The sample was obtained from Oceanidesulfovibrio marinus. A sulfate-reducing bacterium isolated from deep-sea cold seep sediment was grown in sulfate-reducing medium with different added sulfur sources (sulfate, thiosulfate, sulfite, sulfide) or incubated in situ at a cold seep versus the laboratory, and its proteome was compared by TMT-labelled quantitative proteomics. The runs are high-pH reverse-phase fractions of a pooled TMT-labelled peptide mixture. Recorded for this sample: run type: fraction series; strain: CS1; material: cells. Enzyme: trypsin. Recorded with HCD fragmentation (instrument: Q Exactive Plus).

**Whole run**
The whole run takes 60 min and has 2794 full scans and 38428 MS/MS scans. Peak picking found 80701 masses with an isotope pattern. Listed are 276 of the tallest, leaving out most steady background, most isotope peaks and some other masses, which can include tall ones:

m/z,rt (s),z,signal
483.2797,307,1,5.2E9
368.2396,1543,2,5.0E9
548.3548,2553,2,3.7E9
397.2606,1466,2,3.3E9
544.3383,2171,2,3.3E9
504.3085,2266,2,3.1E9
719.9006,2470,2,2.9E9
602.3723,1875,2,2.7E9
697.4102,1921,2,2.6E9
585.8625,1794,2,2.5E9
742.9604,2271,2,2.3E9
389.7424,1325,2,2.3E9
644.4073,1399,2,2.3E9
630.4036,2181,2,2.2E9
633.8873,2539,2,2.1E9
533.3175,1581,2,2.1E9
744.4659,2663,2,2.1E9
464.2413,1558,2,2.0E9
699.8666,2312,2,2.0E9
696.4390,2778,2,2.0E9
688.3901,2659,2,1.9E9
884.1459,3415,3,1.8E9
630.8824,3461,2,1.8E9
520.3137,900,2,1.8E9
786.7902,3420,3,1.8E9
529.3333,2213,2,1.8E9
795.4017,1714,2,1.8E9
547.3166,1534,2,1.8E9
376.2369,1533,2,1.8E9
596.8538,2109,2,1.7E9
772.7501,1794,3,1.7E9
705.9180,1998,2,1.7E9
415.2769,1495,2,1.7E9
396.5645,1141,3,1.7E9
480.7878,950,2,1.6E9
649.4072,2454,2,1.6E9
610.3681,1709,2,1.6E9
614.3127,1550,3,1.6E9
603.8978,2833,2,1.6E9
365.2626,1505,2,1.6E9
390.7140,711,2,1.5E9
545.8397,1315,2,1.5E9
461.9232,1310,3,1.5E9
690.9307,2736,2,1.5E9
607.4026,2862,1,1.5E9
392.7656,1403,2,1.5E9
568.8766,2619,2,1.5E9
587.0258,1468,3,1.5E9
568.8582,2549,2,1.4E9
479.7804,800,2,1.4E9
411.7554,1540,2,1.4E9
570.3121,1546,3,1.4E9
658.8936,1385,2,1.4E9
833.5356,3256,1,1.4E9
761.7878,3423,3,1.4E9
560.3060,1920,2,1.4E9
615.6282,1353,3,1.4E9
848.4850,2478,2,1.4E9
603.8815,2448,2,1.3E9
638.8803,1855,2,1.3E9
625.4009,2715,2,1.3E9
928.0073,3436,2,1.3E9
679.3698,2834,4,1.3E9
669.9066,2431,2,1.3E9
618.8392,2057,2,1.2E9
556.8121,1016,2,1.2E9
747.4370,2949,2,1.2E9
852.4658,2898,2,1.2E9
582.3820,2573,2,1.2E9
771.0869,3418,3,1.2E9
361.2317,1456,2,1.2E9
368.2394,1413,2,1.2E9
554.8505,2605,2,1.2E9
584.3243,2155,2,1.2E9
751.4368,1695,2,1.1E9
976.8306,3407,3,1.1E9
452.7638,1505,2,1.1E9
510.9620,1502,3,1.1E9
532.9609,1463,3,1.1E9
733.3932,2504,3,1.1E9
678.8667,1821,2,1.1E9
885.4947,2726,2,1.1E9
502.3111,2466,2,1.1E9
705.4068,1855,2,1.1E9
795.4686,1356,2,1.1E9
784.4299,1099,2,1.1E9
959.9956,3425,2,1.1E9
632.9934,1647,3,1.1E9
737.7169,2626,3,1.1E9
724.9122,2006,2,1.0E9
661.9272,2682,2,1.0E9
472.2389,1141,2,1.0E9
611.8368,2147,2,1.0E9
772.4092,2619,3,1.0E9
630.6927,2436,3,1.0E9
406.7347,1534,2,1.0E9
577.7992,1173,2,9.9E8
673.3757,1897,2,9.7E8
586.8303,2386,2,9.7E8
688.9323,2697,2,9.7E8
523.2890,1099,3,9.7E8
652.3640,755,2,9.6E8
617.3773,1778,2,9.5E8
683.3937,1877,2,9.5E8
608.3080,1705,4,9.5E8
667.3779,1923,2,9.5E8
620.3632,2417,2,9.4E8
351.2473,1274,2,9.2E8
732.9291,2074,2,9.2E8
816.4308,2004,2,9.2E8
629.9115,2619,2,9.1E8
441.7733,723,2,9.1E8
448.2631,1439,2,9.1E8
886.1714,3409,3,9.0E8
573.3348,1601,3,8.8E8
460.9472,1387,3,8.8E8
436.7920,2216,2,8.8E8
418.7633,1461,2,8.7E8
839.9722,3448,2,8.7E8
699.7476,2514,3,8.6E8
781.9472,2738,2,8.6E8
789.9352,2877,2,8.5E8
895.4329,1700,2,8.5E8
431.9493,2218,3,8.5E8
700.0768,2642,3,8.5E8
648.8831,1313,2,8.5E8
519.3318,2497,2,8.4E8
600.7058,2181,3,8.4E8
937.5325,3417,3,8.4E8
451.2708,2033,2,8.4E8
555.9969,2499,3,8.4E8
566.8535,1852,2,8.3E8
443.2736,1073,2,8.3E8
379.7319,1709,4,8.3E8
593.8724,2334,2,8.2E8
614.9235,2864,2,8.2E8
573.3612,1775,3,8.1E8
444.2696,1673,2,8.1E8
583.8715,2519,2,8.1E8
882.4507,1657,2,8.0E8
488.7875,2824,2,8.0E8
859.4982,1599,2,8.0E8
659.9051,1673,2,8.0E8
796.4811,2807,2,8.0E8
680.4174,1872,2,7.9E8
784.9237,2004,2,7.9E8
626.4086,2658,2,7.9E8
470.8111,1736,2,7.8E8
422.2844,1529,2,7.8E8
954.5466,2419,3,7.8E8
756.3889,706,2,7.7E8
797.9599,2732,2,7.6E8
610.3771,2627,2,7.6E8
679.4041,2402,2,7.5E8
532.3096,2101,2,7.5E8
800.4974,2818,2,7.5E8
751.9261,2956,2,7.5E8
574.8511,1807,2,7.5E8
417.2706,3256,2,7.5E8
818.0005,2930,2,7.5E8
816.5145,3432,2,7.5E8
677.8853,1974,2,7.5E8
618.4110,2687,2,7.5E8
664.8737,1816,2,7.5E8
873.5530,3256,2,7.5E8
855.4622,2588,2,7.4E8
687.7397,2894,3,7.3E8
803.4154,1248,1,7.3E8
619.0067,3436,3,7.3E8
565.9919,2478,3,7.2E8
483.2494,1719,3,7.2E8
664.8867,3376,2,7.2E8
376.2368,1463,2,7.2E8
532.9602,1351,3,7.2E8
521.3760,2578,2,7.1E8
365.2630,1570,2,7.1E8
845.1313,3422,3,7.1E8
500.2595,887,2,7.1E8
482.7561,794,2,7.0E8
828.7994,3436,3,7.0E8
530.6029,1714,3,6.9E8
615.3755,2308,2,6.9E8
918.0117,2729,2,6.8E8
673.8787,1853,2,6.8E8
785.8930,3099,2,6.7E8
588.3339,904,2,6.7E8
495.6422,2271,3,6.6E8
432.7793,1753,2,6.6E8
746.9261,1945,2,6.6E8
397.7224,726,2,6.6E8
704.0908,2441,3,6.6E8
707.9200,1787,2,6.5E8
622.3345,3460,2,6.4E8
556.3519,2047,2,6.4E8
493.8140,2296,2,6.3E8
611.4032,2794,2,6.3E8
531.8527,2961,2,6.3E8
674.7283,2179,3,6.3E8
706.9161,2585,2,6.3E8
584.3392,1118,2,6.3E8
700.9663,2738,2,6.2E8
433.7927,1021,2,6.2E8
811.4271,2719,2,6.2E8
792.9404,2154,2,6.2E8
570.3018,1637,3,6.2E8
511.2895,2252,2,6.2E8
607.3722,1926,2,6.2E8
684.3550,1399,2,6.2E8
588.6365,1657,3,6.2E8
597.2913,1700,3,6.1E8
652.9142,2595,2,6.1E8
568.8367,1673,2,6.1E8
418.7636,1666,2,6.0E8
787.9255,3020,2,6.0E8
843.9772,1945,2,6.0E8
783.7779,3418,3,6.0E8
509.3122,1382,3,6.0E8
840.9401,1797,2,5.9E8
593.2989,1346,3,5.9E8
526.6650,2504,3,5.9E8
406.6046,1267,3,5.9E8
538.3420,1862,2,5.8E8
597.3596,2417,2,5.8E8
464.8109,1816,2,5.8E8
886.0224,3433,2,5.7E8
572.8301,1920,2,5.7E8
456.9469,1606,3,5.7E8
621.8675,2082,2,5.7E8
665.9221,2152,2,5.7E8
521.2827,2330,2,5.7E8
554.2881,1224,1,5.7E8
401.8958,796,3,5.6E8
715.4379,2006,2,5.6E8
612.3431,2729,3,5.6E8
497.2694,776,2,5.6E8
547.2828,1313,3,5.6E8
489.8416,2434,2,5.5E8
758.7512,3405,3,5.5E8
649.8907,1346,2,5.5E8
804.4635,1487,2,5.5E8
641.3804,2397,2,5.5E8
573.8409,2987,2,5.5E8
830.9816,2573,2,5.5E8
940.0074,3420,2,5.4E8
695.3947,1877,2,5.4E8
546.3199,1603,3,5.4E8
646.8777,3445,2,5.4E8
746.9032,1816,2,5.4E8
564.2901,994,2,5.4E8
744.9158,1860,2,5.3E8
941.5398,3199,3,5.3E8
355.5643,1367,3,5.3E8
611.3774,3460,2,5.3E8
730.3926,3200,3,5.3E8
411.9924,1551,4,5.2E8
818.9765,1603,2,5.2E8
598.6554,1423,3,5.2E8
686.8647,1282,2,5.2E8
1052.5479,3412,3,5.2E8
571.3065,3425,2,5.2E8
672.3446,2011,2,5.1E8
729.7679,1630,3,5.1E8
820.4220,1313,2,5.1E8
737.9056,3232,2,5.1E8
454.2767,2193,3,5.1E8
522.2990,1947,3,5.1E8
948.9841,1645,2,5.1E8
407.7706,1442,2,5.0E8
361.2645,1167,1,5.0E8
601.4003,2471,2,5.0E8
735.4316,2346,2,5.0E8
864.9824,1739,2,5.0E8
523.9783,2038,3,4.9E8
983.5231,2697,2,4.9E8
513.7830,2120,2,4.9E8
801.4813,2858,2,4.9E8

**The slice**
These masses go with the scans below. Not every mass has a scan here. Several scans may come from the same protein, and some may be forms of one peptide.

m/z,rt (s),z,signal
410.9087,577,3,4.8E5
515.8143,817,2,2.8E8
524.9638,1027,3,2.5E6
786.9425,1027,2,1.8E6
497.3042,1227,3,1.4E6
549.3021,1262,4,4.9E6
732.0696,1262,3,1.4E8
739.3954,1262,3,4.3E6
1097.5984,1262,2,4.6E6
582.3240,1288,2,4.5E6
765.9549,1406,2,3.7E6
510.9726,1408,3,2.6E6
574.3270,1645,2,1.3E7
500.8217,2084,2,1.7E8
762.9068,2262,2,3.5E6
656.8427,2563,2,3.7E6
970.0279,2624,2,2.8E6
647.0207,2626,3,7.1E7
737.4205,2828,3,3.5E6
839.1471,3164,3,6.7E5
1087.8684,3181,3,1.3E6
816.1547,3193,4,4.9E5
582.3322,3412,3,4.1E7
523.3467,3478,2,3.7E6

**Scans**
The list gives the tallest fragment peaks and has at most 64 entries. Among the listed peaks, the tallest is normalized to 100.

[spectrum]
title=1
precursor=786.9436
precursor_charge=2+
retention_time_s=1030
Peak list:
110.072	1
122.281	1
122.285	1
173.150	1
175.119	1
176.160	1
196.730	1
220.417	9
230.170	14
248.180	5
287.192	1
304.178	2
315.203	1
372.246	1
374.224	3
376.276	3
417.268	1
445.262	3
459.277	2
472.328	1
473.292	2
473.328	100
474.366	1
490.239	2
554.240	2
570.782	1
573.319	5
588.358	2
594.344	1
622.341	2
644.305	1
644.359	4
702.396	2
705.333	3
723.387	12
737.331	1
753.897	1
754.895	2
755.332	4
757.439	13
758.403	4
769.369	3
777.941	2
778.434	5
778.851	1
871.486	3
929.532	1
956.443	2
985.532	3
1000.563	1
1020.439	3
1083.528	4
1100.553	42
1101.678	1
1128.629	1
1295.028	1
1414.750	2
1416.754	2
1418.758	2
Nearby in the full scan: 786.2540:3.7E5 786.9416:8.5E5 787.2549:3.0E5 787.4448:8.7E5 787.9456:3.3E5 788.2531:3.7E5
Peak annotations: 230.170 is tag ion | 287.192 is b1 | 374.224 is b2 | 376.276 is y1 | 417.268 is a3 | 445.262 is b3 | 473.328 is y2 | 573.319 is b4 | 588.358 is y3 | 644.359 is b5 | 702.396 is y4 | 758.403 is b6 | 777.941 is parent-H2O^2 | 778.434 is parent-NH3^2 | 871.486 is b7 | 929.532 is y6 | 985.532 is b8 | 1000.563 is y7 | 1083.528 is b9-NH3 | 1100.553 is b9 | 1128.629 is y8
Sequence: [+229.1629]-GSAQANINDPK[+229.1629] [99%]
From: Translocation and assembly module TamB C-terminal domain-containing protein (E8L03_14915, A0ABX6NHN5)

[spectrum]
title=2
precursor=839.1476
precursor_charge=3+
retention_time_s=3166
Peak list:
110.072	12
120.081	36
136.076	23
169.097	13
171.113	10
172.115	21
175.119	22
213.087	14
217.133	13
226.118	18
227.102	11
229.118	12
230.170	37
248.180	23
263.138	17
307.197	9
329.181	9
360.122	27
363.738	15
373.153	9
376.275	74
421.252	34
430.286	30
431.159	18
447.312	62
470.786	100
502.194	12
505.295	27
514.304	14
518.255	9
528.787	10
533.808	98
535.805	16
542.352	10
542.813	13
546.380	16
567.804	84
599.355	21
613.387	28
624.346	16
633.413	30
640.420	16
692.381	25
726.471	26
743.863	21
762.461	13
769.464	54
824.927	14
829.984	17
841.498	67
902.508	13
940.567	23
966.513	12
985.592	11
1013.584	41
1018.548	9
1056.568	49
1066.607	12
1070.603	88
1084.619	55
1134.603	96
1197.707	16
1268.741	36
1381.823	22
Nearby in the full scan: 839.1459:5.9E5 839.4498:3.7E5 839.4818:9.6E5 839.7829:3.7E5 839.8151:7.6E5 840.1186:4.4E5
Peak annotations: 169.097 is internal-PA | 171.113 is internal-GL | 226.118 is internal-PAG | 229.118 is internal-LD | 230.170 is tag ion | 329.181 is internal-SGLA | 373.153 is internal-PAGM[+15.9949] | 376.275 is y1 | 430.286 is y2-NH3 | 447.312 is y2 | 502.194 is internal-PAGM[+15.9949]E | 535.805 is y9-CH4SO^2 | 542.352 is b3 | 546.380 is y3 | 567.804 is y9^2 | 613.387 is b4 | 624.346 is y10^2 | 633.413 is y4 | 726.471 is b5 | 762.461 is y5 | 841.498 is b6 | 940.567 is b7 | 966.513 is y7 | 1066.607 is b9-H2O | 1070.603 is y9-CH4SO | 1084.619 is b9 | 1134.603 is y9 | 1197.707 is b10 | 1268.741 is b11 | 1381.823 is b12
Sequence: [+229.1629]-AQLALDVSGLALPAGM[+15.9949]ESVAK[+229.1629] [99%]
From: Translocation and assembly module TamB C-terminal domain-containing protein (E8L03_14915, A0ABX6NHN5)

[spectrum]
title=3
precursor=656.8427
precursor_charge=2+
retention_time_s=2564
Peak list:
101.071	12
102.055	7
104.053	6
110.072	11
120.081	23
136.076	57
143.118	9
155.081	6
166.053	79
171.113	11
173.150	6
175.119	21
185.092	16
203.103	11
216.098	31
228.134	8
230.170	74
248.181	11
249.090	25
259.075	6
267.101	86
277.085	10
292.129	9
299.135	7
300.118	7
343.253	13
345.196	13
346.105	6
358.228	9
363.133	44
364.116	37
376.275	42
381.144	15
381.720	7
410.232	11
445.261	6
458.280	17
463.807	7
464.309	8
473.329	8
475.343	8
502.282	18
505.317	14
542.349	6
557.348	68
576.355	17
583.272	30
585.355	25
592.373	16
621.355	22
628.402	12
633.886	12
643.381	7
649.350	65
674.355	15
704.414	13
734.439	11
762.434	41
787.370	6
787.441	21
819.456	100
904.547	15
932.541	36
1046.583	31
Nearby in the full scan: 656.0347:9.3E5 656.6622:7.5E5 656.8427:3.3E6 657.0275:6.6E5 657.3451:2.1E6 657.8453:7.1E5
Peak annotations: 102.055 is y1-CH4SO | 104.053 is immonium M | 120.081 is immonium F | 143.118 is internal-LG-CO | 166.053 is y1 | 171.113 is internal-LG | 203.103 is y2-CH4SO | 216.098 is internal-NT | 228.134 is internal-LN | 230.170 is tag ion | 249.090 is y2-H2O | 267.101 is y2 | 292.129 is internal-SGF | 358.228 is b2 | 363.133 is y3-H2O | 364.116 is y3-NH3 | 381.144 is y3 | 445.261 is b3 | 502.282 is b4 | 621.355 is a5 | 649.350 is b5 | 734.439 is a6 | 762.434 is b6 | 819.456 is b7 | 904.547 is a8 | 932.541 is b8 | 1046.583 is b9
Sequence: [+229.1629]-GASGFLGLNTM[+15.9949] [99%]
From: Chemotaxis protein CheA (E8L03_05850, A0ABX6ND03)

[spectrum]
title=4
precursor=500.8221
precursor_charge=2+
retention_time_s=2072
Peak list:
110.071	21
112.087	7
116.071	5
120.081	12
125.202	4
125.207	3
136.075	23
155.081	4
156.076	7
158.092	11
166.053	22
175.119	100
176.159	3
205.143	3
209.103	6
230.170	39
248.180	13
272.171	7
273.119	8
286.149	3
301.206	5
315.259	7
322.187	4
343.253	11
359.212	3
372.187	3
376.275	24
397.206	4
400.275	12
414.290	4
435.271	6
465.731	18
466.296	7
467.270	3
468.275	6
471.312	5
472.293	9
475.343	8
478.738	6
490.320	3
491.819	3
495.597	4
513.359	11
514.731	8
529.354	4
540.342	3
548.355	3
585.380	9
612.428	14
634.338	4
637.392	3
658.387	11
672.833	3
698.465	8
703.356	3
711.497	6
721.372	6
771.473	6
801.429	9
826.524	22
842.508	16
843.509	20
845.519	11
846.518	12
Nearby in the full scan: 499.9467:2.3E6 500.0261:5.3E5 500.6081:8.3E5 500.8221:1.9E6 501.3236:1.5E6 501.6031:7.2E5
Peak annotations: 112.087 is immonium R-NH3 | 158.092 is y1-NH3 | 175.119 is y1 | 230.170 is tag ion | 273.119 is y2-NH3 | 315.259 is a1 | 343.253 is b1 | 372.187 is y3-NH3 | 400.275 is b2 | 491.819 is parent-H2O^2 | 513.359 is b3 | 612.428 is b4 | 658.387 is y6 | 711.497 is b5 | 826.524 is b6
Sequence: [+229.1629]-LGLVVDR [85%] or [+229.1629]-IGLVVDR [10%]
These differ only by I and L, which have the same mass.
From: Chemotaxis protein CheA (E8L03_05850, A0ABX6ND03)

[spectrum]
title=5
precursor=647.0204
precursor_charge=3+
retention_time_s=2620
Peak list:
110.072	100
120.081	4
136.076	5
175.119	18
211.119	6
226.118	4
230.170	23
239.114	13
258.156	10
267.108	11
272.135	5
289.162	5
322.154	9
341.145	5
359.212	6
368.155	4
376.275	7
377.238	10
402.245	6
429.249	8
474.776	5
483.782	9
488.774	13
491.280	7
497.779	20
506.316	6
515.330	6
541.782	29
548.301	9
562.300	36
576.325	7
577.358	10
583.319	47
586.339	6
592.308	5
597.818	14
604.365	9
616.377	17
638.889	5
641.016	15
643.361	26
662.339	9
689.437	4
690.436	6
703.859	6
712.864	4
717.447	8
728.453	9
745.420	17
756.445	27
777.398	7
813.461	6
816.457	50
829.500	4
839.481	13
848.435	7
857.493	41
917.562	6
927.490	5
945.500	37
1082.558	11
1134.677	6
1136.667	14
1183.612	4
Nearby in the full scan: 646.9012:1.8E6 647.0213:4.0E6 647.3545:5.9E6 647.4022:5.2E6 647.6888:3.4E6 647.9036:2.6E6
Peak annotations: 110.072 is immonium H | 175.119 is y1 | 211.119 is internal-TH-CO | 230.170 is tag ion | 239.114 is internal-TH | 267.108 is internal-HE | 272.135 is y2-NH3 | 289.162 is y2 | 359.212 is b1 | 368.155 is internal-THE | 402.245 is y3 | 488.774 is b7-H2O^2 | 497.779 is b7^2 | 515.330 is y4 | 541.782 is y9^2 | 562.300 is b8^2 | 586.339 is b3 | 592.308 is y10^2 | 597.818 is b9^2 | 616.377 is y5 | 641.016 is parent-H2O^3 | 643.361 is b4 | 662.339 is b10^2 | 703.859 is b11-H2O^2 | 712.864 is b11^2 | 728.453 is a5 | 745.420 is y6 | 756.445 is b5 | 816.457 is y7 | 829.500 is a6 | 839.481 is b6-H2O | 857.493 is b6 | 927.490 is y8-H2O | 945.500 is y8 | 1082.558 is y9 | 1183.612 is y10
Sequence: [+229.1629]-ELNGLTHEAETLLNR [99%]
From: Chemotaxis protein CheA (E8L03_05850, A0ABX6ND03)

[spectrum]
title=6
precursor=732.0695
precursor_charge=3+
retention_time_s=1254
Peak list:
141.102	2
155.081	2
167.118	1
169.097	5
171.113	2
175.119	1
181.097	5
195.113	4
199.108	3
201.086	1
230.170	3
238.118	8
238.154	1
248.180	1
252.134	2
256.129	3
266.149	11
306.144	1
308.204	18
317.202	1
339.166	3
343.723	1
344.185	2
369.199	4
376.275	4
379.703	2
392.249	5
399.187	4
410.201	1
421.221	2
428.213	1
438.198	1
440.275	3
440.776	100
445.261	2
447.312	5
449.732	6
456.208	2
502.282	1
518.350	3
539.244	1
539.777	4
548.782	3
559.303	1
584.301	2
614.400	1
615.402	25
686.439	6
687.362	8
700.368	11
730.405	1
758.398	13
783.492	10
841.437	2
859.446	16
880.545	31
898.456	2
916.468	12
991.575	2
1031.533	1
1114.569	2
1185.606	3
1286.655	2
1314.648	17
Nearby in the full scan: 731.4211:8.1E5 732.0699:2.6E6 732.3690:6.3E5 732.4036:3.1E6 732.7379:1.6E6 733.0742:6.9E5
Peak annotations: 141.102 is internal-PA-CO | 155.081 is internal-GP | 167.118 is internal-PP-CO | 169.097 is internal-PA | 171.113 is internal-PT-CO | 181.097 is internal-PT-H2O | 195.113 is internal-PP | 199.108 is internal-PT | 201.086 is internal-AE | 230.170 is tag ion | 238.118 is internal-TGP-H2O | 256.129 is internal-TGP | 266.149 is internal-PPA | 308.204 is y4^2 | 317.202 is b1 | 343.723 is y5^2 | 376.275 is y1 | 392.249 is y6^2 | 399.187 is internal-PTAE | 440.776 is y7^2 | 445.261 is b2 | 447.312 is y2 | 502.282 is b3 | 518.350 is y3 | 559.303 is b4 | 615.402 is y4 | 686.439 is y5 | 687.362 is b5 | 730.405 is a6 | 758.398 is b6 | 783.492 is y6 | 841.437 is b7-H2O | 859.446 is b7 | 880.545 is y7 | 898.456 is b8-H2O | 916.468 is b8 | 991.575 is y8-H2O | 1114.569 is b10 | 1185.606 is b11 | 1286.655 is a12 | 1314.648 is b12
Sequence: [+229.1629]-SQGGQATGPTAEPPAPAAK[+229.1629] [99%]
From: Chemotaxis protein CheA (E8L03_05850, A0ABX6ND03)

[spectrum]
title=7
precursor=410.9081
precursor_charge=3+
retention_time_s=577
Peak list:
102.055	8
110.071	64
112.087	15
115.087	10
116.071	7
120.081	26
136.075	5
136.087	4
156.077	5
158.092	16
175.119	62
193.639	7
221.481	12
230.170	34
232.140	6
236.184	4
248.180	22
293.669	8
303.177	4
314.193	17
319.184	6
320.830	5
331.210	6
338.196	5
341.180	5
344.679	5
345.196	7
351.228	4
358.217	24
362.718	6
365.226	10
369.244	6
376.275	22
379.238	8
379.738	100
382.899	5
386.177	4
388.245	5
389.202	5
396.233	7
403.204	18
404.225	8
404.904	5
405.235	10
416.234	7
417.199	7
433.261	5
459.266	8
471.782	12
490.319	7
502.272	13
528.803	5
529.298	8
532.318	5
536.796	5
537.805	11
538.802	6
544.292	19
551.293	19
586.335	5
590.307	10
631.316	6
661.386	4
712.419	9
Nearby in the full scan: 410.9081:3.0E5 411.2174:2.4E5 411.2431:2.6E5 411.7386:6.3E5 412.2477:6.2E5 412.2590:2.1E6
Peak annotations: 102.055 is immonium E | 112.087 is immonium R-NH3 | 158.092 is y1-NH3 | 175.119 is y1 | 193.639 is b1^2 | 230.170 is tag ion | 365.226 is b4^2 | 386.177 is y3-NH3 | 403.204 is y3 | 404.904 is parent-H2O^3 | 405.235 is parent-NH3^3 | 471.782 is b6^2 | 502.272 is y4 | 528.803 is b7^2 | 631.316 is y5 | 712.419 is b4-NH3
Sequence: [+229.1629]-RLTEVNNR [99%]
From: Chemotaxis protein CheA (E8L03_05850, A0ABX6ND03)

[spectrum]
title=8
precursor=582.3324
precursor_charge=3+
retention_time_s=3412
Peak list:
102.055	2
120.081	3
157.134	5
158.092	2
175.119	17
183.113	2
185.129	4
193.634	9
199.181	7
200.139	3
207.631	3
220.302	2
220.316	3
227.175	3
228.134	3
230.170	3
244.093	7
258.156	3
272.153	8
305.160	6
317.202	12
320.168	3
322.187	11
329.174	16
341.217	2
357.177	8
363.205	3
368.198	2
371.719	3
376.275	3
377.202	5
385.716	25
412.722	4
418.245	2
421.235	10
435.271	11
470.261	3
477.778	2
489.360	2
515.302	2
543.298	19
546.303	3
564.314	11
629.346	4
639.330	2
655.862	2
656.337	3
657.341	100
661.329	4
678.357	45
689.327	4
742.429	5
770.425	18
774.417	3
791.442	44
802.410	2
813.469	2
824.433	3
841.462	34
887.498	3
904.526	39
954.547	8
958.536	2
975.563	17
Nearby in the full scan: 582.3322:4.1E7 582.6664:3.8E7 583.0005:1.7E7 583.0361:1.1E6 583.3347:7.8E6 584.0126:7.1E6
Peak annotations: 102.055 is immonium E | 120.081 is immonium F | 157.134 is internal-LA-CO | 158.092 is y1-NH3 | 175.119 is y1 | 185.129 is internal-LA | 199.181 is internal-LL-CO | 200.139 is internal-NL-CO | 227.175 is internal-LL | 228.134 is internal-NL | 230.170 is tag ion | 244.093 is internal-EN | 305.160 is y2-NH3 | 317.202 is b1 | 322.187 is y2 | 341.217 is internal-LLN | 357.177 is internal-ENL | 418.245 is y3-NH3 | 435.271 is y3 | 470.261 is internal-LLNE | 515.302 is a3 | 543.298 is b3 | 546.303 is y4-H2O | 564.314 is y4 | 629.346 is a4 | 639.330 is b4-H2O | 657.341 is b4 | 661.329 is y5-NH3 | 678.357 is y5 | 742.429 is a5 | 770.425 is b5 | 774.417 is y6-NH3 | 791.442 is y6 | 813.469 is a6 | 824.433 is b6-NH3 | 841.462 is b6 | 887.498 is y7-NH3 | 904.526 is y7 | 954.547 is b7 | 958.536 is y8-NH3 | 975.563 is y8
Sequence: [+229.1629]-SPENLALLNEIFR [99%]
From: Chemotaxis protein CheA (E8L03_05850, A0ABX6ND03)

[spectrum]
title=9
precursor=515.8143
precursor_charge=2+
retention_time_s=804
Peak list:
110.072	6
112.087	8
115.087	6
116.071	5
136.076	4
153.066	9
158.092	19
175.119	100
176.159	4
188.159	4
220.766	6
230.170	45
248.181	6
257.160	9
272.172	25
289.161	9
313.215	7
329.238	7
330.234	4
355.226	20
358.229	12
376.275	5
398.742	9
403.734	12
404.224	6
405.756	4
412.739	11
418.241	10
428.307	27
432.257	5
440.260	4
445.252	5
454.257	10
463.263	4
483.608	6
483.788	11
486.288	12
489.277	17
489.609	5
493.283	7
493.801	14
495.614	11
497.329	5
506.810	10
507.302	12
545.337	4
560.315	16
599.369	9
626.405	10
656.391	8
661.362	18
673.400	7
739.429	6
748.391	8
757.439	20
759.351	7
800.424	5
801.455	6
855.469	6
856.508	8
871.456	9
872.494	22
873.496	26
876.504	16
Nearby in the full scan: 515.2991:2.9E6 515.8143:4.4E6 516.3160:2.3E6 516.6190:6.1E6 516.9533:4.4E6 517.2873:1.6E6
Peak annotations: 112.087 is immonium R-NH3 | 158.092 is y1-NH3 | 175.119 is y1 | 230.170 is tag ion | 257.160 is y2-NH3 | 330.234 is a1 | 358.229 is b1 | 432.257 is y4 | 486.288 is b2 | 506.810 is parent-H2O^2 | 507.302 is parent-NH3^2 | 545.337 is y5 | 599.369 is b3 | 656.391 is b4 | 673.400 is y6 | 739.429 is b5-H2O | 757.439 is b5 | 856.508 is b6
Sequence: [+229.1629]-QQLGTVR [99%]
From: Chemotaxis protein CheA (E8L03_05850, A0ABX6ND03)

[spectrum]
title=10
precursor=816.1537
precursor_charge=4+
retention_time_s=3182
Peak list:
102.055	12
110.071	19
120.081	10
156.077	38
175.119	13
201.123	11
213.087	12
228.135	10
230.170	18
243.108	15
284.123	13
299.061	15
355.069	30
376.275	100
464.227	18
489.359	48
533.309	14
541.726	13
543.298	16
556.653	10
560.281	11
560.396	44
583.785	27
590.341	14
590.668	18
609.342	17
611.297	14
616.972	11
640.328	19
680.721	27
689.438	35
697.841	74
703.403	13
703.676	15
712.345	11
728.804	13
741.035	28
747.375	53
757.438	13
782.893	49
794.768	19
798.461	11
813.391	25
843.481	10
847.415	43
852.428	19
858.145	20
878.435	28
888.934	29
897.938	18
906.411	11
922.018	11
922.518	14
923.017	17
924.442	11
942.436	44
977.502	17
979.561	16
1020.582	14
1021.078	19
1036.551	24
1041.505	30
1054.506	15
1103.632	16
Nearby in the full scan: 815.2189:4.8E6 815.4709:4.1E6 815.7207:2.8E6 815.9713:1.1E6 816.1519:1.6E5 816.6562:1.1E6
Peak annotations: 102.055 is immonium E | 110.071 is immonium H | 120.081 is immonium F | 175.119 is y1 | 230.170 is tag ion | 464.227 is y4 | 583.785 is b8^2 | 611.297 is y5 | 640.328 is b9^2 | 697.841 is b10^2 | 712.345 is y6 | 747.375 is b11^2 | 782.893 is b12^2 | 813.391 is y7 | 847.415 is b13^2 | 878.435 is y8-CH4SO | 888.934 is b14-H2O^2 | 897.938 is b14^2 | 942.436 is y8 | 977.502 is y9-CH4SO | 1041.505 is y9 | 1054.506 is b17^2
Sequence: [+229.1629]-NLEEHGEQIDVAETAQNLVETTFAM[+15.9949]AR [99%]
From: Chemotaxis protein CheA (E8L03_05850, A0ABX6ND03)

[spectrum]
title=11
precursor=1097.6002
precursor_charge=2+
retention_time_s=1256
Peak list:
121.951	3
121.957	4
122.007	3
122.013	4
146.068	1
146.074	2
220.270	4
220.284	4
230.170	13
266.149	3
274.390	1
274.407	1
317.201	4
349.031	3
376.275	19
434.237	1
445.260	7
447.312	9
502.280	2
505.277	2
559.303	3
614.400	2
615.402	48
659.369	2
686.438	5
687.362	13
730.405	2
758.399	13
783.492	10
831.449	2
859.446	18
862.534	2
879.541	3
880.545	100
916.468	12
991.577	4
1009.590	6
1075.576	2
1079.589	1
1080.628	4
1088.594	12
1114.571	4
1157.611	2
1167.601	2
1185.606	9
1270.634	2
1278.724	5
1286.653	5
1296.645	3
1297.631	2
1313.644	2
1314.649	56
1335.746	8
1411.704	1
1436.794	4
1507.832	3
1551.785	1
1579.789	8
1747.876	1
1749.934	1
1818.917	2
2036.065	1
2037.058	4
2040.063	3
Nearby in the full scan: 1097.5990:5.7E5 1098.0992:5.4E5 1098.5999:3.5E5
Same neutral mass as scan 6, in a different charge state and at about the same time. The peaks in common include that scan's b11, b12, y1, y2, y4, y5, y6 and y7.
Peak annotations: 230.170 is tag ion | 266.149 is internal-PPA | 317.201 is b1 | 376.275 is y1 | 434.237 is internal-PPAPA | 445.260 is b2 | 447.312 is y2 | 502.280 is b3 | 505.277 is internal-PPAPAA | 559.303 is b4 | 615.402 is y4 | 659.369 is y12-H2O^2 | 686.438 is y5 | 687.362 is b5 | 730.405 is a6 | 758.399 is b6 | 783.492 is y6 | 831.449 is a7 | 859.446 is b7 | 880.545 is y7 | 916.468 is b8 | 991.577 is y8-H2O | 1009.590 is y8 | 1080.628 is y9 | 1088.594 is parent-H2O^2 | 1114.571 is b10 | 1157.611 is a11 | 1167.601 is b11-H2O | 1185.606 is b11 | 1278.724 is y11 | 1286.653 is a12 | 1296.645 is b12-H2O | 1297.631 is b12-NH3 | 1314.649 is b12 | 1335.746 is y12 | 1411.704 is b13 | 1436.794 is y13 | 1507.832 is y14 | 1551.785 is a15 | 1579.789 is b15 | 1747.876 is b17 | 1749.934 is y17 | 1818.917 is b18
Sequence: [+229.1629]-SQGGQATGPTAEPPAPAAK[+229.1629] [99%]
From: Chemotaxis protein CheA (E8L03_05850, A0ABX6ND03)

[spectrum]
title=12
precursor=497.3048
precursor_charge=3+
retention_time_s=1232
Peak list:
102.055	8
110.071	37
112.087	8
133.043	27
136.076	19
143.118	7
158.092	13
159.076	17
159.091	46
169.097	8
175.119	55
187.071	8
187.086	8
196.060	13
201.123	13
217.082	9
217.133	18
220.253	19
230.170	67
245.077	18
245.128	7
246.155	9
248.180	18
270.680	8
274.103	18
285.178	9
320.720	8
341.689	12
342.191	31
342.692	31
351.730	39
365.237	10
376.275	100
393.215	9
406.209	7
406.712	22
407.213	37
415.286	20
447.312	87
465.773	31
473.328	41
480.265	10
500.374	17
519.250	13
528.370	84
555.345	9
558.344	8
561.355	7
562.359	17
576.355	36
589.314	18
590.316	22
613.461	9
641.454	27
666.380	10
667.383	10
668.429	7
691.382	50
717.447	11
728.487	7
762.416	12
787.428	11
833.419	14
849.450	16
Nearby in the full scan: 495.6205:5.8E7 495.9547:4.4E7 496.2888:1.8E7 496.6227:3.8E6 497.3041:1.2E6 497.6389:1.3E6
Peak annotations: 102.055 is immonium E | 230.170 is tag ion | 274.103 is internal-SAD | 376.275 is y1 | 415.286 is b2 | 447.312 is y2 | 500.374 is a3 | 528.370 is b3 | 558.344 is y3-H2O | 576.355 is y3 | 613.461 is a4 | 641.454 is b4 | 691.382 is y4 | 728.487 is b5 | 762.416 is y5 | 849.450 is y6
Sequence: K[+229.1629]GIISADEAK[+229.1629] [85%] or [+229.1629]-KGIISADEAK[+229.1629] [10%]
The peaks do not settle the modification site.
From: Chemotaxis protein CheA (E8L03_05850, A0ABX6ND03)

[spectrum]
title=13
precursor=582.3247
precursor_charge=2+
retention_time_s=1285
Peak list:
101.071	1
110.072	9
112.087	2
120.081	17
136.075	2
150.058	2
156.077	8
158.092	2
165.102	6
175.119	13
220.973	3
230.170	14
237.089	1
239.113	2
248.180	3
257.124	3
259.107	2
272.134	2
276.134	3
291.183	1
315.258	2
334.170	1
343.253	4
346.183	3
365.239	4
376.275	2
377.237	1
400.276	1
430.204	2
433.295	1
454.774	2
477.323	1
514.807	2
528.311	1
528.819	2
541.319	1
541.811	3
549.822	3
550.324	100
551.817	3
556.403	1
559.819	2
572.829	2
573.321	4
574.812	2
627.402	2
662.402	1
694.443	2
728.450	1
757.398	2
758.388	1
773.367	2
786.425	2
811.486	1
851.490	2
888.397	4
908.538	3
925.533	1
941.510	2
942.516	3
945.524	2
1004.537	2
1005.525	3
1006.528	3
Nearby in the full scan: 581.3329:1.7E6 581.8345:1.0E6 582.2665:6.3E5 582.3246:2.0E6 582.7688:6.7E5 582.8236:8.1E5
Peak annotations: 112.087 is immonium R-NH3 | 158.092 is y1-NH3 | 175.119 is y1 | 230.170 is tag ion | 272.134 is y2-NH3 | 315.258 is a1 | 343.253 is b1 | 400.276 is b2 | 550.324 is parent-CH4SO^2 | 573.321 is parent-H2O^2 | 627.402 is b4 | 728.450 is b5 | 757.398 is y7-CH4SO | 811.486 is b6-CH4SO | 925.533 is b7-CH4SO
Sequence: [+229.1629]-LGLNTM[+15.9949]NR [75%]
From: Chemotaxis protein CheA (E8L03_05850, A0ABX6ND03), if the peptide is right

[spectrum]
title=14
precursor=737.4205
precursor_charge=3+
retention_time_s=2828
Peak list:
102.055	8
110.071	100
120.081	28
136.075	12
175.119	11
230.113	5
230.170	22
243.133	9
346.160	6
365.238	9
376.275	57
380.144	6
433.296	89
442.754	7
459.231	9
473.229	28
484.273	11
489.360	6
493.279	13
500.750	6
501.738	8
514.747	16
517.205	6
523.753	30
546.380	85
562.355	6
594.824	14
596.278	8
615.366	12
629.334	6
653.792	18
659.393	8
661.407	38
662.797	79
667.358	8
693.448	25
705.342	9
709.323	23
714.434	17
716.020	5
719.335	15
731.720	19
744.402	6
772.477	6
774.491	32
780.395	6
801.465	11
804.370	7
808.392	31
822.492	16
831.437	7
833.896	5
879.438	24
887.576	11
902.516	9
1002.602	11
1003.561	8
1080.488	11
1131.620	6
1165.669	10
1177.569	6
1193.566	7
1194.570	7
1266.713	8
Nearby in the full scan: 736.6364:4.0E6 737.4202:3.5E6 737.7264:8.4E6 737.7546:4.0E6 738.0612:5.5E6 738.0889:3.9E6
Peak annotations: 102.055 is immonium E | 120.081 is immonium F | 230.170 is tag ion | 376.275 is y1 | 433.296 is y2 | 546.380 is y3 | 615.366 is b4 | 693.448 is y4 | 714.434 is b5 | 801.465 is b6 | 822.492 is y5 | 902.516 is b7 | 1003.561 is b8 | 1131.620 is b9
Sequence: [+229.1629]-LTGNVSTTQGSLEFLGK[+229.1629] [99%]
From: Translocation and assembly module TamB C-terminal domain-containing protein (E8L03_14915, A0ABX6NHN5)

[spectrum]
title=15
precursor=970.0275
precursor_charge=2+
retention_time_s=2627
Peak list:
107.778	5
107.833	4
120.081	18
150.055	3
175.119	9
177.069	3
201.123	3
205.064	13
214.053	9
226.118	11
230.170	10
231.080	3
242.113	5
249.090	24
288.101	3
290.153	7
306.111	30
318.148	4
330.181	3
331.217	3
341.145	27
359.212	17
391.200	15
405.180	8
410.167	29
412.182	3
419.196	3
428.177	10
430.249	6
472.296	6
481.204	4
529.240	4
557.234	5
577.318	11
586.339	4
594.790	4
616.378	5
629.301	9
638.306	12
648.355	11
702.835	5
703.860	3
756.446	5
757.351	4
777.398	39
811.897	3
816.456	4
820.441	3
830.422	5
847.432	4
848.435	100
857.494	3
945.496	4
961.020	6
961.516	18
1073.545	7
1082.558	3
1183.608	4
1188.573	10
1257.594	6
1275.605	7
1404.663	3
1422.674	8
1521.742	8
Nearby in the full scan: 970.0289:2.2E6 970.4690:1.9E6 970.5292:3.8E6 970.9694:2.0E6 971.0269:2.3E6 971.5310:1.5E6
The same neutral mass as scan 5, in a different charge state and at about the same time. Recurring here: scan 5's b5, b6, y1, y5, y7, y8, y9 and y10.
Peak annotations: 175.119 is y1 | 230.170 is tag ion | 331.217 is a1 | 359.212 is b1 | 472.296 is b2 | 586.339 is b3 | 616.378 is y5 | 703.860 is b11-H2O^2 | 756.446 is b5 | 816.456 is y7 | 857.494 is b6 | 945.496 is y8 | 961.020 is parent-H2O^2 | 961.516 is parent-NH3^2 | 1082.558 is y9 | 1183.608 is y10
Sequence: [+229.1629]-ELNGLTHEAETLLNR [99%]
From: Chemotaxis protein CheA (E8L03_05850, A0ABX6ND03)

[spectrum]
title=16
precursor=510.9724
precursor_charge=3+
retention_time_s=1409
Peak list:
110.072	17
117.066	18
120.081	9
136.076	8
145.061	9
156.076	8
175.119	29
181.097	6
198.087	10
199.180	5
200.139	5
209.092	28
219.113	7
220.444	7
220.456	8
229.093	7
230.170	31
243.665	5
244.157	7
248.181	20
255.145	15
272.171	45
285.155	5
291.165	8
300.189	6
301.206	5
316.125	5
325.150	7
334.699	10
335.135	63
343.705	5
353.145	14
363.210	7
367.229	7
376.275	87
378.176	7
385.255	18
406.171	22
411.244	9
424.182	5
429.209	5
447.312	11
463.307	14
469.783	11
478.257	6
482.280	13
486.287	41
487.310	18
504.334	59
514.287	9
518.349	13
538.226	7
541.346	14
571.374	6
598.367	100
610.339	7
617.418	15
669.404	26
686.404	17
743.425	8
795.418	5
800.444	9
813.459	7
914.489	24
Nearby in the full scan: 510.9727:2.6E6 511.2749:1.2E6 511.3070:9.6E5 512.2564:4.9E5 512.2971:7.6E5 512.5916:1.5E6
Peak annotations: 229.093 is internal-GGN | 230.170 is tag ion | 244.157 is y2-NH3^2 | 285.155 is internal-GNL | 301.206 is b1 | 316.125 is internal-SGGN | 376.275 is y1 | 486.287 is b3 | 487.310 is y2-NH3 | 504.334 is y2 | 617.418 is y3 | 686.404 is b5 | 743.425 is b6 | 800.444 is b7 | 914.489 is b8
Sequence: [+229.1629]-AGQLSGGNLQK[+229.1629] [99%]
From: ABC transporter ATP-binding protein (E8L03_08355, A0ABX6NEA7)

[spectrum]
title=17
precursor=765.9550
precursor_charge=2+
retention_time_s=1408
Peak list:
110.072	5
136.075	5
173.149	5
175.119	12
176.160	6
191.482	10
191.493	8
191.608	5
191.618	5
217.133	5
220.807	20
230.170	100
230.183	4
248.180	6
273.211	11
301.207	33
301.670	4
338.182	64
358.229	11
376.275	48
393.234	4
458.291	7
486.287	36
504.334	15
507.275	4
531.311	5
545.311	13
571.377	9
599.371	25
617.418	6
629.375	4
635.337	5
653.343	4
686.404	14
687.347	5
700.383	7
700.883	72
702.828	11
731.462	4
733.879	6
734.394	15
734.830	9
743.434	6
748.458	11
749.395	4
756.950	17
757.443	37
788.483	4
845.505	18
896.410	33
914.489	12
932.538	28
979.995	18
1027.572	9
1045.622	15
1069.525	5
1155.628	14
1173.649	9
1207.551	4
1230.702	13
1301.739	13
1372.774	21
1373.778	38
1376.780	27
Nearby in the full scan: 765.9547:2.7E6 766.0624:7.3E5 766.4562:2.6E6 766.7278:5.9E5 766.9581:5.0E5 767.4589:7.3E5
The same neutral mass as scan 16, at another charge and at about the same time. Shared peaks include scan 16's b1, b3, b5, b8, y1, y2 and y3.
Peak annotations: 230.170 is tag ion | 273.211 is a1 | 301.207 is b1 | 358.229 is b2 | 376.275 is y1 | 458.291 is a3 | 486.287 is b3 | 504.334 is y2 | 571.377 is a4 | 599.371 is b4 | 617.418 is y3 | 686.404 is b5 | 731.462 is y4 | 756.950 is parent-H2O^2 | 757.443 is parent-NH3^2 | 788.483 is y5 | 845.505 is y6 | 914.489 is b8 | 932.538 is y7 | 1027.572 is b9 | 1045.622 is y8 | 1155.628 is b10 | 1230.702 is y10
Sequence: [+229.1629]-AGQLSGGNLQK[+229.1629] [99%]
From: ABC transporter ATP-binding protein (E8L03_08355, A0ABX6NEA7)

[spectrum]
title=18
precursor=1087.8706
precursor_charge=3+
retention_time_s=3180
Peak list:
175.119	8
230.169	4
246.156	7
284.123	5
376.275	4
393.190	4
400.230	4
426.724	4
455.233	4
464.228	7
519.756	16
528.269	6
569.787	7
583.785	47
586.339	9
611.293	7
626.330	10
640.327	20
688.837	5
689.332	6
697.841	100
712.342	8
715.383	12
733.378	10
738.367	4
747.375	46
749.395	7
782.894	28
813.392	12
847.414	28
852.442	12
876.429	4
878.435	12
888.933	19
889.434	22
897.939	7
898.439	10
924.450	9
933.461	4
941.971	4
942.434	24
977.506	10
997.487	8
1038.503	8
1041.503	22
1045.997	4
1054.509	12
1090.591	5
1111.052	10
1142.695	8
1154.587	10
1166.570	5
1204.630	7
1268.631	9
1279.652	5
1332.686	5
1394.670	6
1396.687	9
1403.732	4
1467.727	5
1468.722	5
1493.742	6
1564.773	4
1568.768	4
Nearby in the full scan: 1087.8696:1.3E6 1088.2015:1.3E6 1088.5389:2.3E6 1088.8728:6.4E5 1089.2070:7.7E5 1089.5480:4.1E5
Same neutral mass as scan 10, in a different charge state and at about the same time. Recurring here: scan 10's b17^2, y1, y4, y5, y6, y7, y8 and y9.
Peak annotations: 175.119 is y1 | 230.169 is tag ion | 246.156 is y2 | 393.190 is y3 | 400.230 is y4-CH4SO | 426.724 is b5^2 | 455.233 is b6^2 | 464.228 is y4 | 519.756 is b7^2 | 583.785 is b8^2 | 586.339 is b3 | 611.293 is y5 | 640.327 is b9^2 | 688.837 is b10-H2O^2 | 689.332 is b10-NH3^2 | 697.841 is b10^2 | 712.342 is y6 | 715.383 is b4 | 738.367 is b11-H2O^2 | 747.375 is b11^2 | 749.395 is y7-CH4SO | 782.894 is b12^2 | 813.392 is y7 | 847.414 is b13^2 | 852.442 is b5 | 878.435 is y8-CH4SO | 888.933 is b14-H2O^2 | 889.434 is b14-H2O^2 iso1 | 897.939 is b14^2 | 898.439 is b14^2 iso1 | 924.450 is b15-H2O^2 | 933.461 is b15^2 | 942.434 is y8 | 977.506 is y9-CH4SO | 997.487 is b16^2 | 1038.503 is b7 | 1041.503 is y9 | 1045.997 is b17-NH3^2 | 1054.509 is b17^2 | 1090.591 is y10-CH4SO | 1111.052 is b18^2 | 1154.587 is y10 | 1166.570 is b8 | 1204.630 is y11-CH4SO | 1268.631 is y11 | 1279.652 is b9 | 1332.686 is y12-CH4SO | 1394.670 is b10 | 1396.687 is y12 | 1403.732 is y13-CH4SO | 1467.727 is y13 | 1468.722 is y13 iso1 | 1493.742 is b11 | 1564.773 is b12 | 1568.768 is y14
Sequence: [+229.1629]-NLEEHGEQIDVAETAQNLVETTFAM[+15.9949]AR [99%]
From: Chemotaxis protein CheA (E8L03_05850, A0ABX6ND03)

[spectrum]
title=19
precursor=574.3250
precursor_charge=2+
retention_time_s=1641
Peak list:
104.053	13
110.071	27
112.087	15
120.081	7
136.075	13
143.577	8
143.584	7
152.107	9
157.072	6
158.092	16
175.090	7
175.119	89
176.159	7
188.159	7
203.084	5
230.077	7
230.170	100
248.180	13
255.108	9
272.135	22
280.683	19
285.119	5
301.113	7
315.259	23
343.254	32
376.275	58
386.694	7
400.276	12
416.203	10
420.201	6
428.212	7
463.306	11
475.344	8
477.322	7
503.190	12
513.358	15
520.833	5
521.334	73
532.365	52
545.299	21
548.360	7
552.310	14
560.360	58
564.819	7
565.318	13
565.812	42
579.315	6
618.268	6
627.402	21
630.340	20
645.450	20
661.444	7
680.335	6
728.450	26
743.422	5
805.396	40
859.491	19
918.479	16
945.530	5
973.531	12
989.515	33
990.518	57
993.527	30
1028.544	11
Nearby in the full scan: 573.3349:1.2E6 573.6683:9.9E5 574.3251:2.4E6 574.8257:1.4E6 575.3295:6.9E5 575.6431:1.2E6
Peak annotations: 104.053 is immonium M | 112.087 is immonium R-NH3 | 158.092 is y1-NH3 | 175.119 is y1 | 230.170 is tag ion | 272.135 is y2-NH3 | 315.259 is a1 | 343.254 is b1 | 400.276 is b2 | 420.201 is y3 | 513.358 is b3 | 565.318 is parent-H2O^2 | 565.812 is parent-NH3^2 | 618.268 is y5-NH3 | 627.402 is b4 | 728.450 is b5 | 805.396 is y7 | 859.491 is b6 | 973.531 is b7
Sequence: [+229.1629]-LGLNTMNR [99%]
From: Chemotaxis protein CheA (E8L03_05850, A0ABX6ND03)

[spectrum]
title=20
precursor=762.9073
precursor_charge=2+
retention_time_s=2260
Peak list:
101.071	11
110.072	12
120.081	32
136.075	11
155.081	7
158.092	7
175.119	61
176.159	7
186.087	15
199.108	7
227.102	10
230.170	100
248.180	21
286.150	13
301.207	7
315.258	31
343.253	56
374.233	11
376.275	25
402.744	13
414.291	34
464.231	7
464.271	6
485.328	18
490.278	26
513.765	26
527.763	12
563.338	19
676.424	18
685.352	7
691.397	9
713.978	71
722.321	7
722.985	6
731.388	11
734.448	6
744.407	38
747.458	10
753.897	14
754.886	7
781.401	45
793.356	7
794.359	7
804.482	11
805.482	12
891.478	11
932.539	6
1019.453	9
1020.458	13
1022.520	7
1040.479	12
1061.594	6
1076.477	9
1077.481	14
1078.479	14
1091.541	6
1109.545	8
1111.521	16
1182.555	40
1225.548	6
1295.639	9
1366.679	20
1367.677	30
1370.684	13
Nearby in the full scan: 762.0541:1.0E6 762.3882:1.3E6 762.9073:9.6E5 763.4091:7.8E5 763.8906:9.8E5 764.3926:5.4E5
Peak annotations: 101.071 is immonium Q | 120.081 is immonium F | 158.092 is y1-NH3 | 175.119 is y1 | 230.170 is tag ion | 286.150 is y2-NH3 | 315.258 is a1 | 343.253 is b1 | 414.291 is b2 | 485.328 is b3 | 744.407 is b6 | 753.897 is parent-H2O^2 | 781.401 is y6 | 891.478 is b7 | 1022.520 is b8 | 1040.479 is y9 | 1091.541 is b9-H2O | 1109.545 is b9 | 1111.521 is y10 | 1182.555 is y11
Sequence: [+229.1629]-IAAGSDFMSIQR [99%]
From: Translocation and assembly module TamB C-terminal domain-containing protein (E8L03_14915, A0ABX6NHN5)

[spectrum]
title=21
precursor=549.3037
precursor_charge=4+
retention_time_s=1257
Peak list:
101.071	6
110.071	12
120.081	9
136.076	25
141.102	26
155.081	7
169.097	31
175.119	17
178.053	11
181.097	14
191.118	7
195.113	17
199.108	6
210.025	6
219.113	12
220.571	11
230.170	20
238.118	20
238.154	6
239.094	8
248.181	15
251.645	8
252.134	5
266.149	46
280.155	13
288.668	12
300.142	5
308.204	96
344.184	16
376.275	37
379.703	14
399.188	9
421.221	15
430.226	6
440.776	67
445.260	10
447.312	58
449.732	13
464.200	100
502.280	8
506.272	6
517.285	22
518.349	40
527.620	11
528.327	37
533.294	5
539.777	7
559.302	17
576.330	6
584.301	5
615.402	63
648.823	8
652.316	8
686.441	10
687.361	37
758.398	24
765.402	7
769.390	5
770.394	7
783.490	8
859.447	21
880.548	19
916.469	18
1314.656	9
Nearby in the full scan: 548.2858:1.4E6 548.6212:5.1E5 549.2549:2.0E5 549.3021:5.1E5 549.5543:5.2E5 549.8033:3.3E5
Same neutral mass as scan 11, at another charge and at about the same time. Recurring here: scan 11's b8, b12, y1, y2, y4, y5, y6 and y7.
Peak annotations: 101.071 is immonium Q | 141.102 is internal-PA-CO | 155.081 is internal-GP | 169.097 is internal-PA | 181.097 is internal-PT-H2O | 195.113 is internal-PP | 199.108 is internal-PT | 230.170 is tag ion | 266.149 is internal-PPA | 308.204 is y4^2 | 376.275 is y1 | 399.188 is internal-PTAE | 440.776 is y7^2 | 445.260 is b2 | 447.312 is y2 | 502.280 is b3 | 518.349 is y3 | 559.302 is b4 | 615.402 is y4 | 686.441 is y5 | 687.361 is b5 | 758.398 is b6 | 783.490 is y6 | 859.447 is b7 | 880.548 is y7 | 916.469 is b8 | 1314.656 is b12
Sequence: [+229.1629]-SQGGQATGPTAEPPAPAAK[+229.1629] [99%]
From: Chemotaxis protein CheA (E8L03_05850, A0ABX6ND03)

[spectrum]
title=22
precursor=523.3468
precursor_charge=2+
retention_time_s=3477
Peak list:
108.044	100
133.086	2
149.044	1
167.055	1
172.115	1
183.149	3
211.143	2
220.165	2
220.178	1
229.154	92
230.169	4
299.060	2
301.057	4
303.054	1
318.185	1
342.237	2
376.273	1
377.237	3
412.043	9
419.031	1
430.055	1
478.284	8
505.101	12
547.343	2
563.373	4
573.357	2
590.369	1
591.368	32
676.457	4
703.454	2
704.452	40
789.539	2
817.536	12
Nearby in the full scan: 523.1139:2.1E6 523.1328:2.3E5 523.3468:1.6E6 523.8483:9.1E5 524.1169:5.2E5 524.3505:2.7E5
Peak annotations: 211.143 is y2-H2O | 229.154 is y2 | 230.169 is tag ion | 342.237 is y3 | 377.237 is b1 | 478.284 is b2 | 563.373 is a3 | 573.357 is b3-H2O | 591.368 is b3 | 676.457 is a4 | 704.452 is b4 | 789.539 is a5 | 817.536 is b5
Sequence: [+229.1629]-FTLILPL [95%]
From: Chemotaxis protein CheA (E8L03_05850, A0ABX6ND03)

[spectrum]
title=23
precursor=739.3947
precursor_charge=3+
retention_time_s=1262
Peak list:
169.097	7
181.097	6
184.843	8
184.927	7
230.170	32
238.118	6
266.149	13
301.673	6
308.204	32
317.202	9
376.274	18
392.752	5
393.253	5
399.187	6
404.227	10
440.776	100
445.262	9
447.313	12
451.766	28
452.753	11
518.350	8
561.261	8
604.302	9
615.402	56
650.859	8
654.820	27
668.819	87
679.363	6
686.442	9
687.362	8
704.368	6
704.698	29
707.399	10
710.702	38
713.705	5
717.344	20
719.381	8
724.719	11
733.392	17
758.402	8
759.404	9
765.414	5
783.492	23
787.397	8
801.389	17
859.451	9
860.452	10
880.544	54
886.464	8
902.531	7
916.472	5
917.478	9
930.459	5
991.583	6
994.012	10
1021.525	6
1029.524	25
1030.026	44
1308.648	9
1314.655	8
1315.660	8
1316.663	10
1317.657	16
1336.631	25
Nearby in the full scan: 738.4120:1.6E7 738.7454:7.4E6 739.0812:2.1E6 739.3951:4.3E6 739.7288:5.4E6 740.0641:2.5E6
Against scan 6, this peptide measures about 21.98 Da heavier. Shared peaks include that scan's y2, y3, y4, y4^2, y5, y6, y7 and y7^2. Shifted by that mass: scan 6's b12 to 1336.631.
Peak annotations: 169.097 is internal-PA | 230.170 is tag ion | 266.149 is internal-PPA | 308.204 is y4^2 | 317.202 is b1 | 376.274 is y1 | 440.776 is y7^2 | 445.262 is b2 | 447.313 is y2 | 518.350 is y3 | 615.402 is y4 | 650.859 is y11^2 | 679.363 is y12^2 | 686.442 is y5 | 687.362 is b5 | 733.392 is parent-H2O^3 | 758.402 is b6 | 765.414 is y14^2 | 783.492 is y6 | 859.451 is b7 | 860.452 is b7 iso1 | 880.544 is y7 | 886.464 is y17^2 | 916.472 is b8 | 1336.631 is b12
Sequence: [+229.1629]-SQGGQATGPTAEPPAPAAK[+229.1629] with a sodium ion in place of a proton (+21.982 Da); the site is not settled [90%]
From: Chemotaxis protein CheA (E8L03_05850, A0ABX6ND03)

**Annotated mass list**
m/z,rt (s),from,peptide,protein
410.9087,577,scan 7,[+229.1629]-RLTEVNNR,Chemotaxis protein CheA (A0ABX6ND03)
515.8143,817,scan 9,[+229.1629]-QQLGTVR,Chemotaxis protein CheA (A0ABX6ND03)
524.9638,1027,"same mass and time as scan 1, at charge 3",[+229.1629]-GSAQANINDPK[+229.1629],Translocation and assembly module TamB C-terminal domain-containing protein (A0ABX6NHN5)
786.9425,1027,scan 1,[+229.1629]-GSAQANINDPK[+229.1629],Translocation and assembly module TamB C-terminal domain-containing protein (A0ABX6NHN5)
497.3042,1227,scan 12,K[+229.1629]GIISADEAK[+229.1629] (site uncertain),Chemotaxis protein CheA (A0ABX6ND03)
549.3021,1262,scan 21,[+229.1629]-SQGGQATGPTAEPPAPAAK[+229.1629],Chemotaxis protein CheA (A0ABX6ND03)
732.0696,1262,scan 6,[+229.1629]-SQGGQATGPTAEPPAPAAK[+229.1629],Chemotaxis protein CheA (A0ABX6ND03)
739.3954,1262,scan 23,[+229.1629]-SQGGQATGPTAEPPAPAAK[+229.1629] with a sodium ion in place of a proton (+21.982 Da) (unlocalised),Chemotaxis protein CheA (A0ABX6ND03)
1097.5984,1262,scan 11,[+229.1629]-SQGGQATGPTAEPPAPAAK[+229.1629],Chemotaxis protein CheA (A0ABX6ND03)
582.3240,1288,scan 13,[+229.1629]-LGLNTM[+15.9949]NR (uncertain),"Chemotaxis protein CheA (A0ABX6ND03), if the peptide is right"
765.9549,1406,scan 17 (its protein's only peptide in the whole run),[+229.1629]-AGQLSGGNLQK[+229.1629],ABC transporter ATP-binding protein (A0ABX6NEA7) (rests on one peptide)
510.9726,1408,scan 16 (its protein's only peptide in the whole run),[+229.1629]-AGQLSGGNLQK[+229.1629],ABC transporter ATP-binding protein (A0ABX6NEA7) (rests on one peptide)
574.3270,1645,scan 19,[+229.1629]-LGLNTMNR,Chemotaxis protein CheA (A0ABX6ND03)
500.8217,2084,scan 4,[+229.1629]-LGLVVDR,Chemotaxis protein CheA (A0ABX6ND03)
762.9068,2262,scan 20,[+229.1629]-IAAGSDFMSIQR,Translocation and assembly module TamB C-terminal domain-containing protein (A0ABX6NHN5)
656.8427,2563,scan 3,[+229.1629]-GASGFLGLNTM[+15.9949],Chemotaxis protein CheA (A0ABX6ND03)
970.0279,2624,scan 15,[+229.1629]-ELNGLTHEAETLLNR,Chemotaxis protein CheA (A0ABX6ND03)
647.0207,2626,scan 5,[+229.1629]-ELNGLTHEAETLLNR,Chemotaxis protein CheA (A0ABX6ND03)
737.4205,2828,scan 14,[+229.1629]-LTGNVSTTQGSLEFLGK[+229.1629],Translocation and assembly module TamB C-terminal domain-containing protein (A0ABX6NHN5)
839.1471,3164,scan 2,[+229.1629]-AQLALDVSGLALPAGM[+15.9949]ESVAK[+229.1629],Translocation and assembly module TamB C-terminal domain-containing protein (A0ABX6NHN5)
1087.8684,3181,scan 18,[+229.1629]-NLEEHGEQIDVAETAQNLVETTFAM[+15.9949]AR,Chemotaxis protein CheA (A0ABX6ND03)
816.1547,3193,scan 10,[+229.1629]-NLEEHGEQIDVAETAQNLVETTFAM[+15.9949]AR,Chemotaxis protein CheA (A0ABX6ND03)
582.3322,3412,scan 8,[+229.1629]-SPENLALLNEIFR,Chemotaxis protein CheA (A0ABX6ND03)
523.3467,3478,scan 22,[+229.1629]-FTLILPL,Chemotaxis protein CheA (A0ABX6ND03)

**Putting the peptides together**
- Scans 1, 2, 14 and 20: 4 peptides of Translocation and assembly module TamB C-terminal domain-containing protein (E8L03_14915, A0ABX6NHN5). These scans cover residues 456-476, 629-639, 1338-1354 and 1442-1453 of its 1534 residues.
- Scans 3, 4, 5, 6, 7, 8, 9, 10, 11, 12, 15, 18, 19, 21, 22 and 23: 11 peptides of Chemotaxis protein CheA (E8L03_05850, A0ABX6ND03). These scans cover residues 35-47, 54-66, 266-280, 386-392, 478-496, 626-652, 777-786, 844-850, 884-891 and 934-940 of its 991 residues. Scan 13 may belong here too.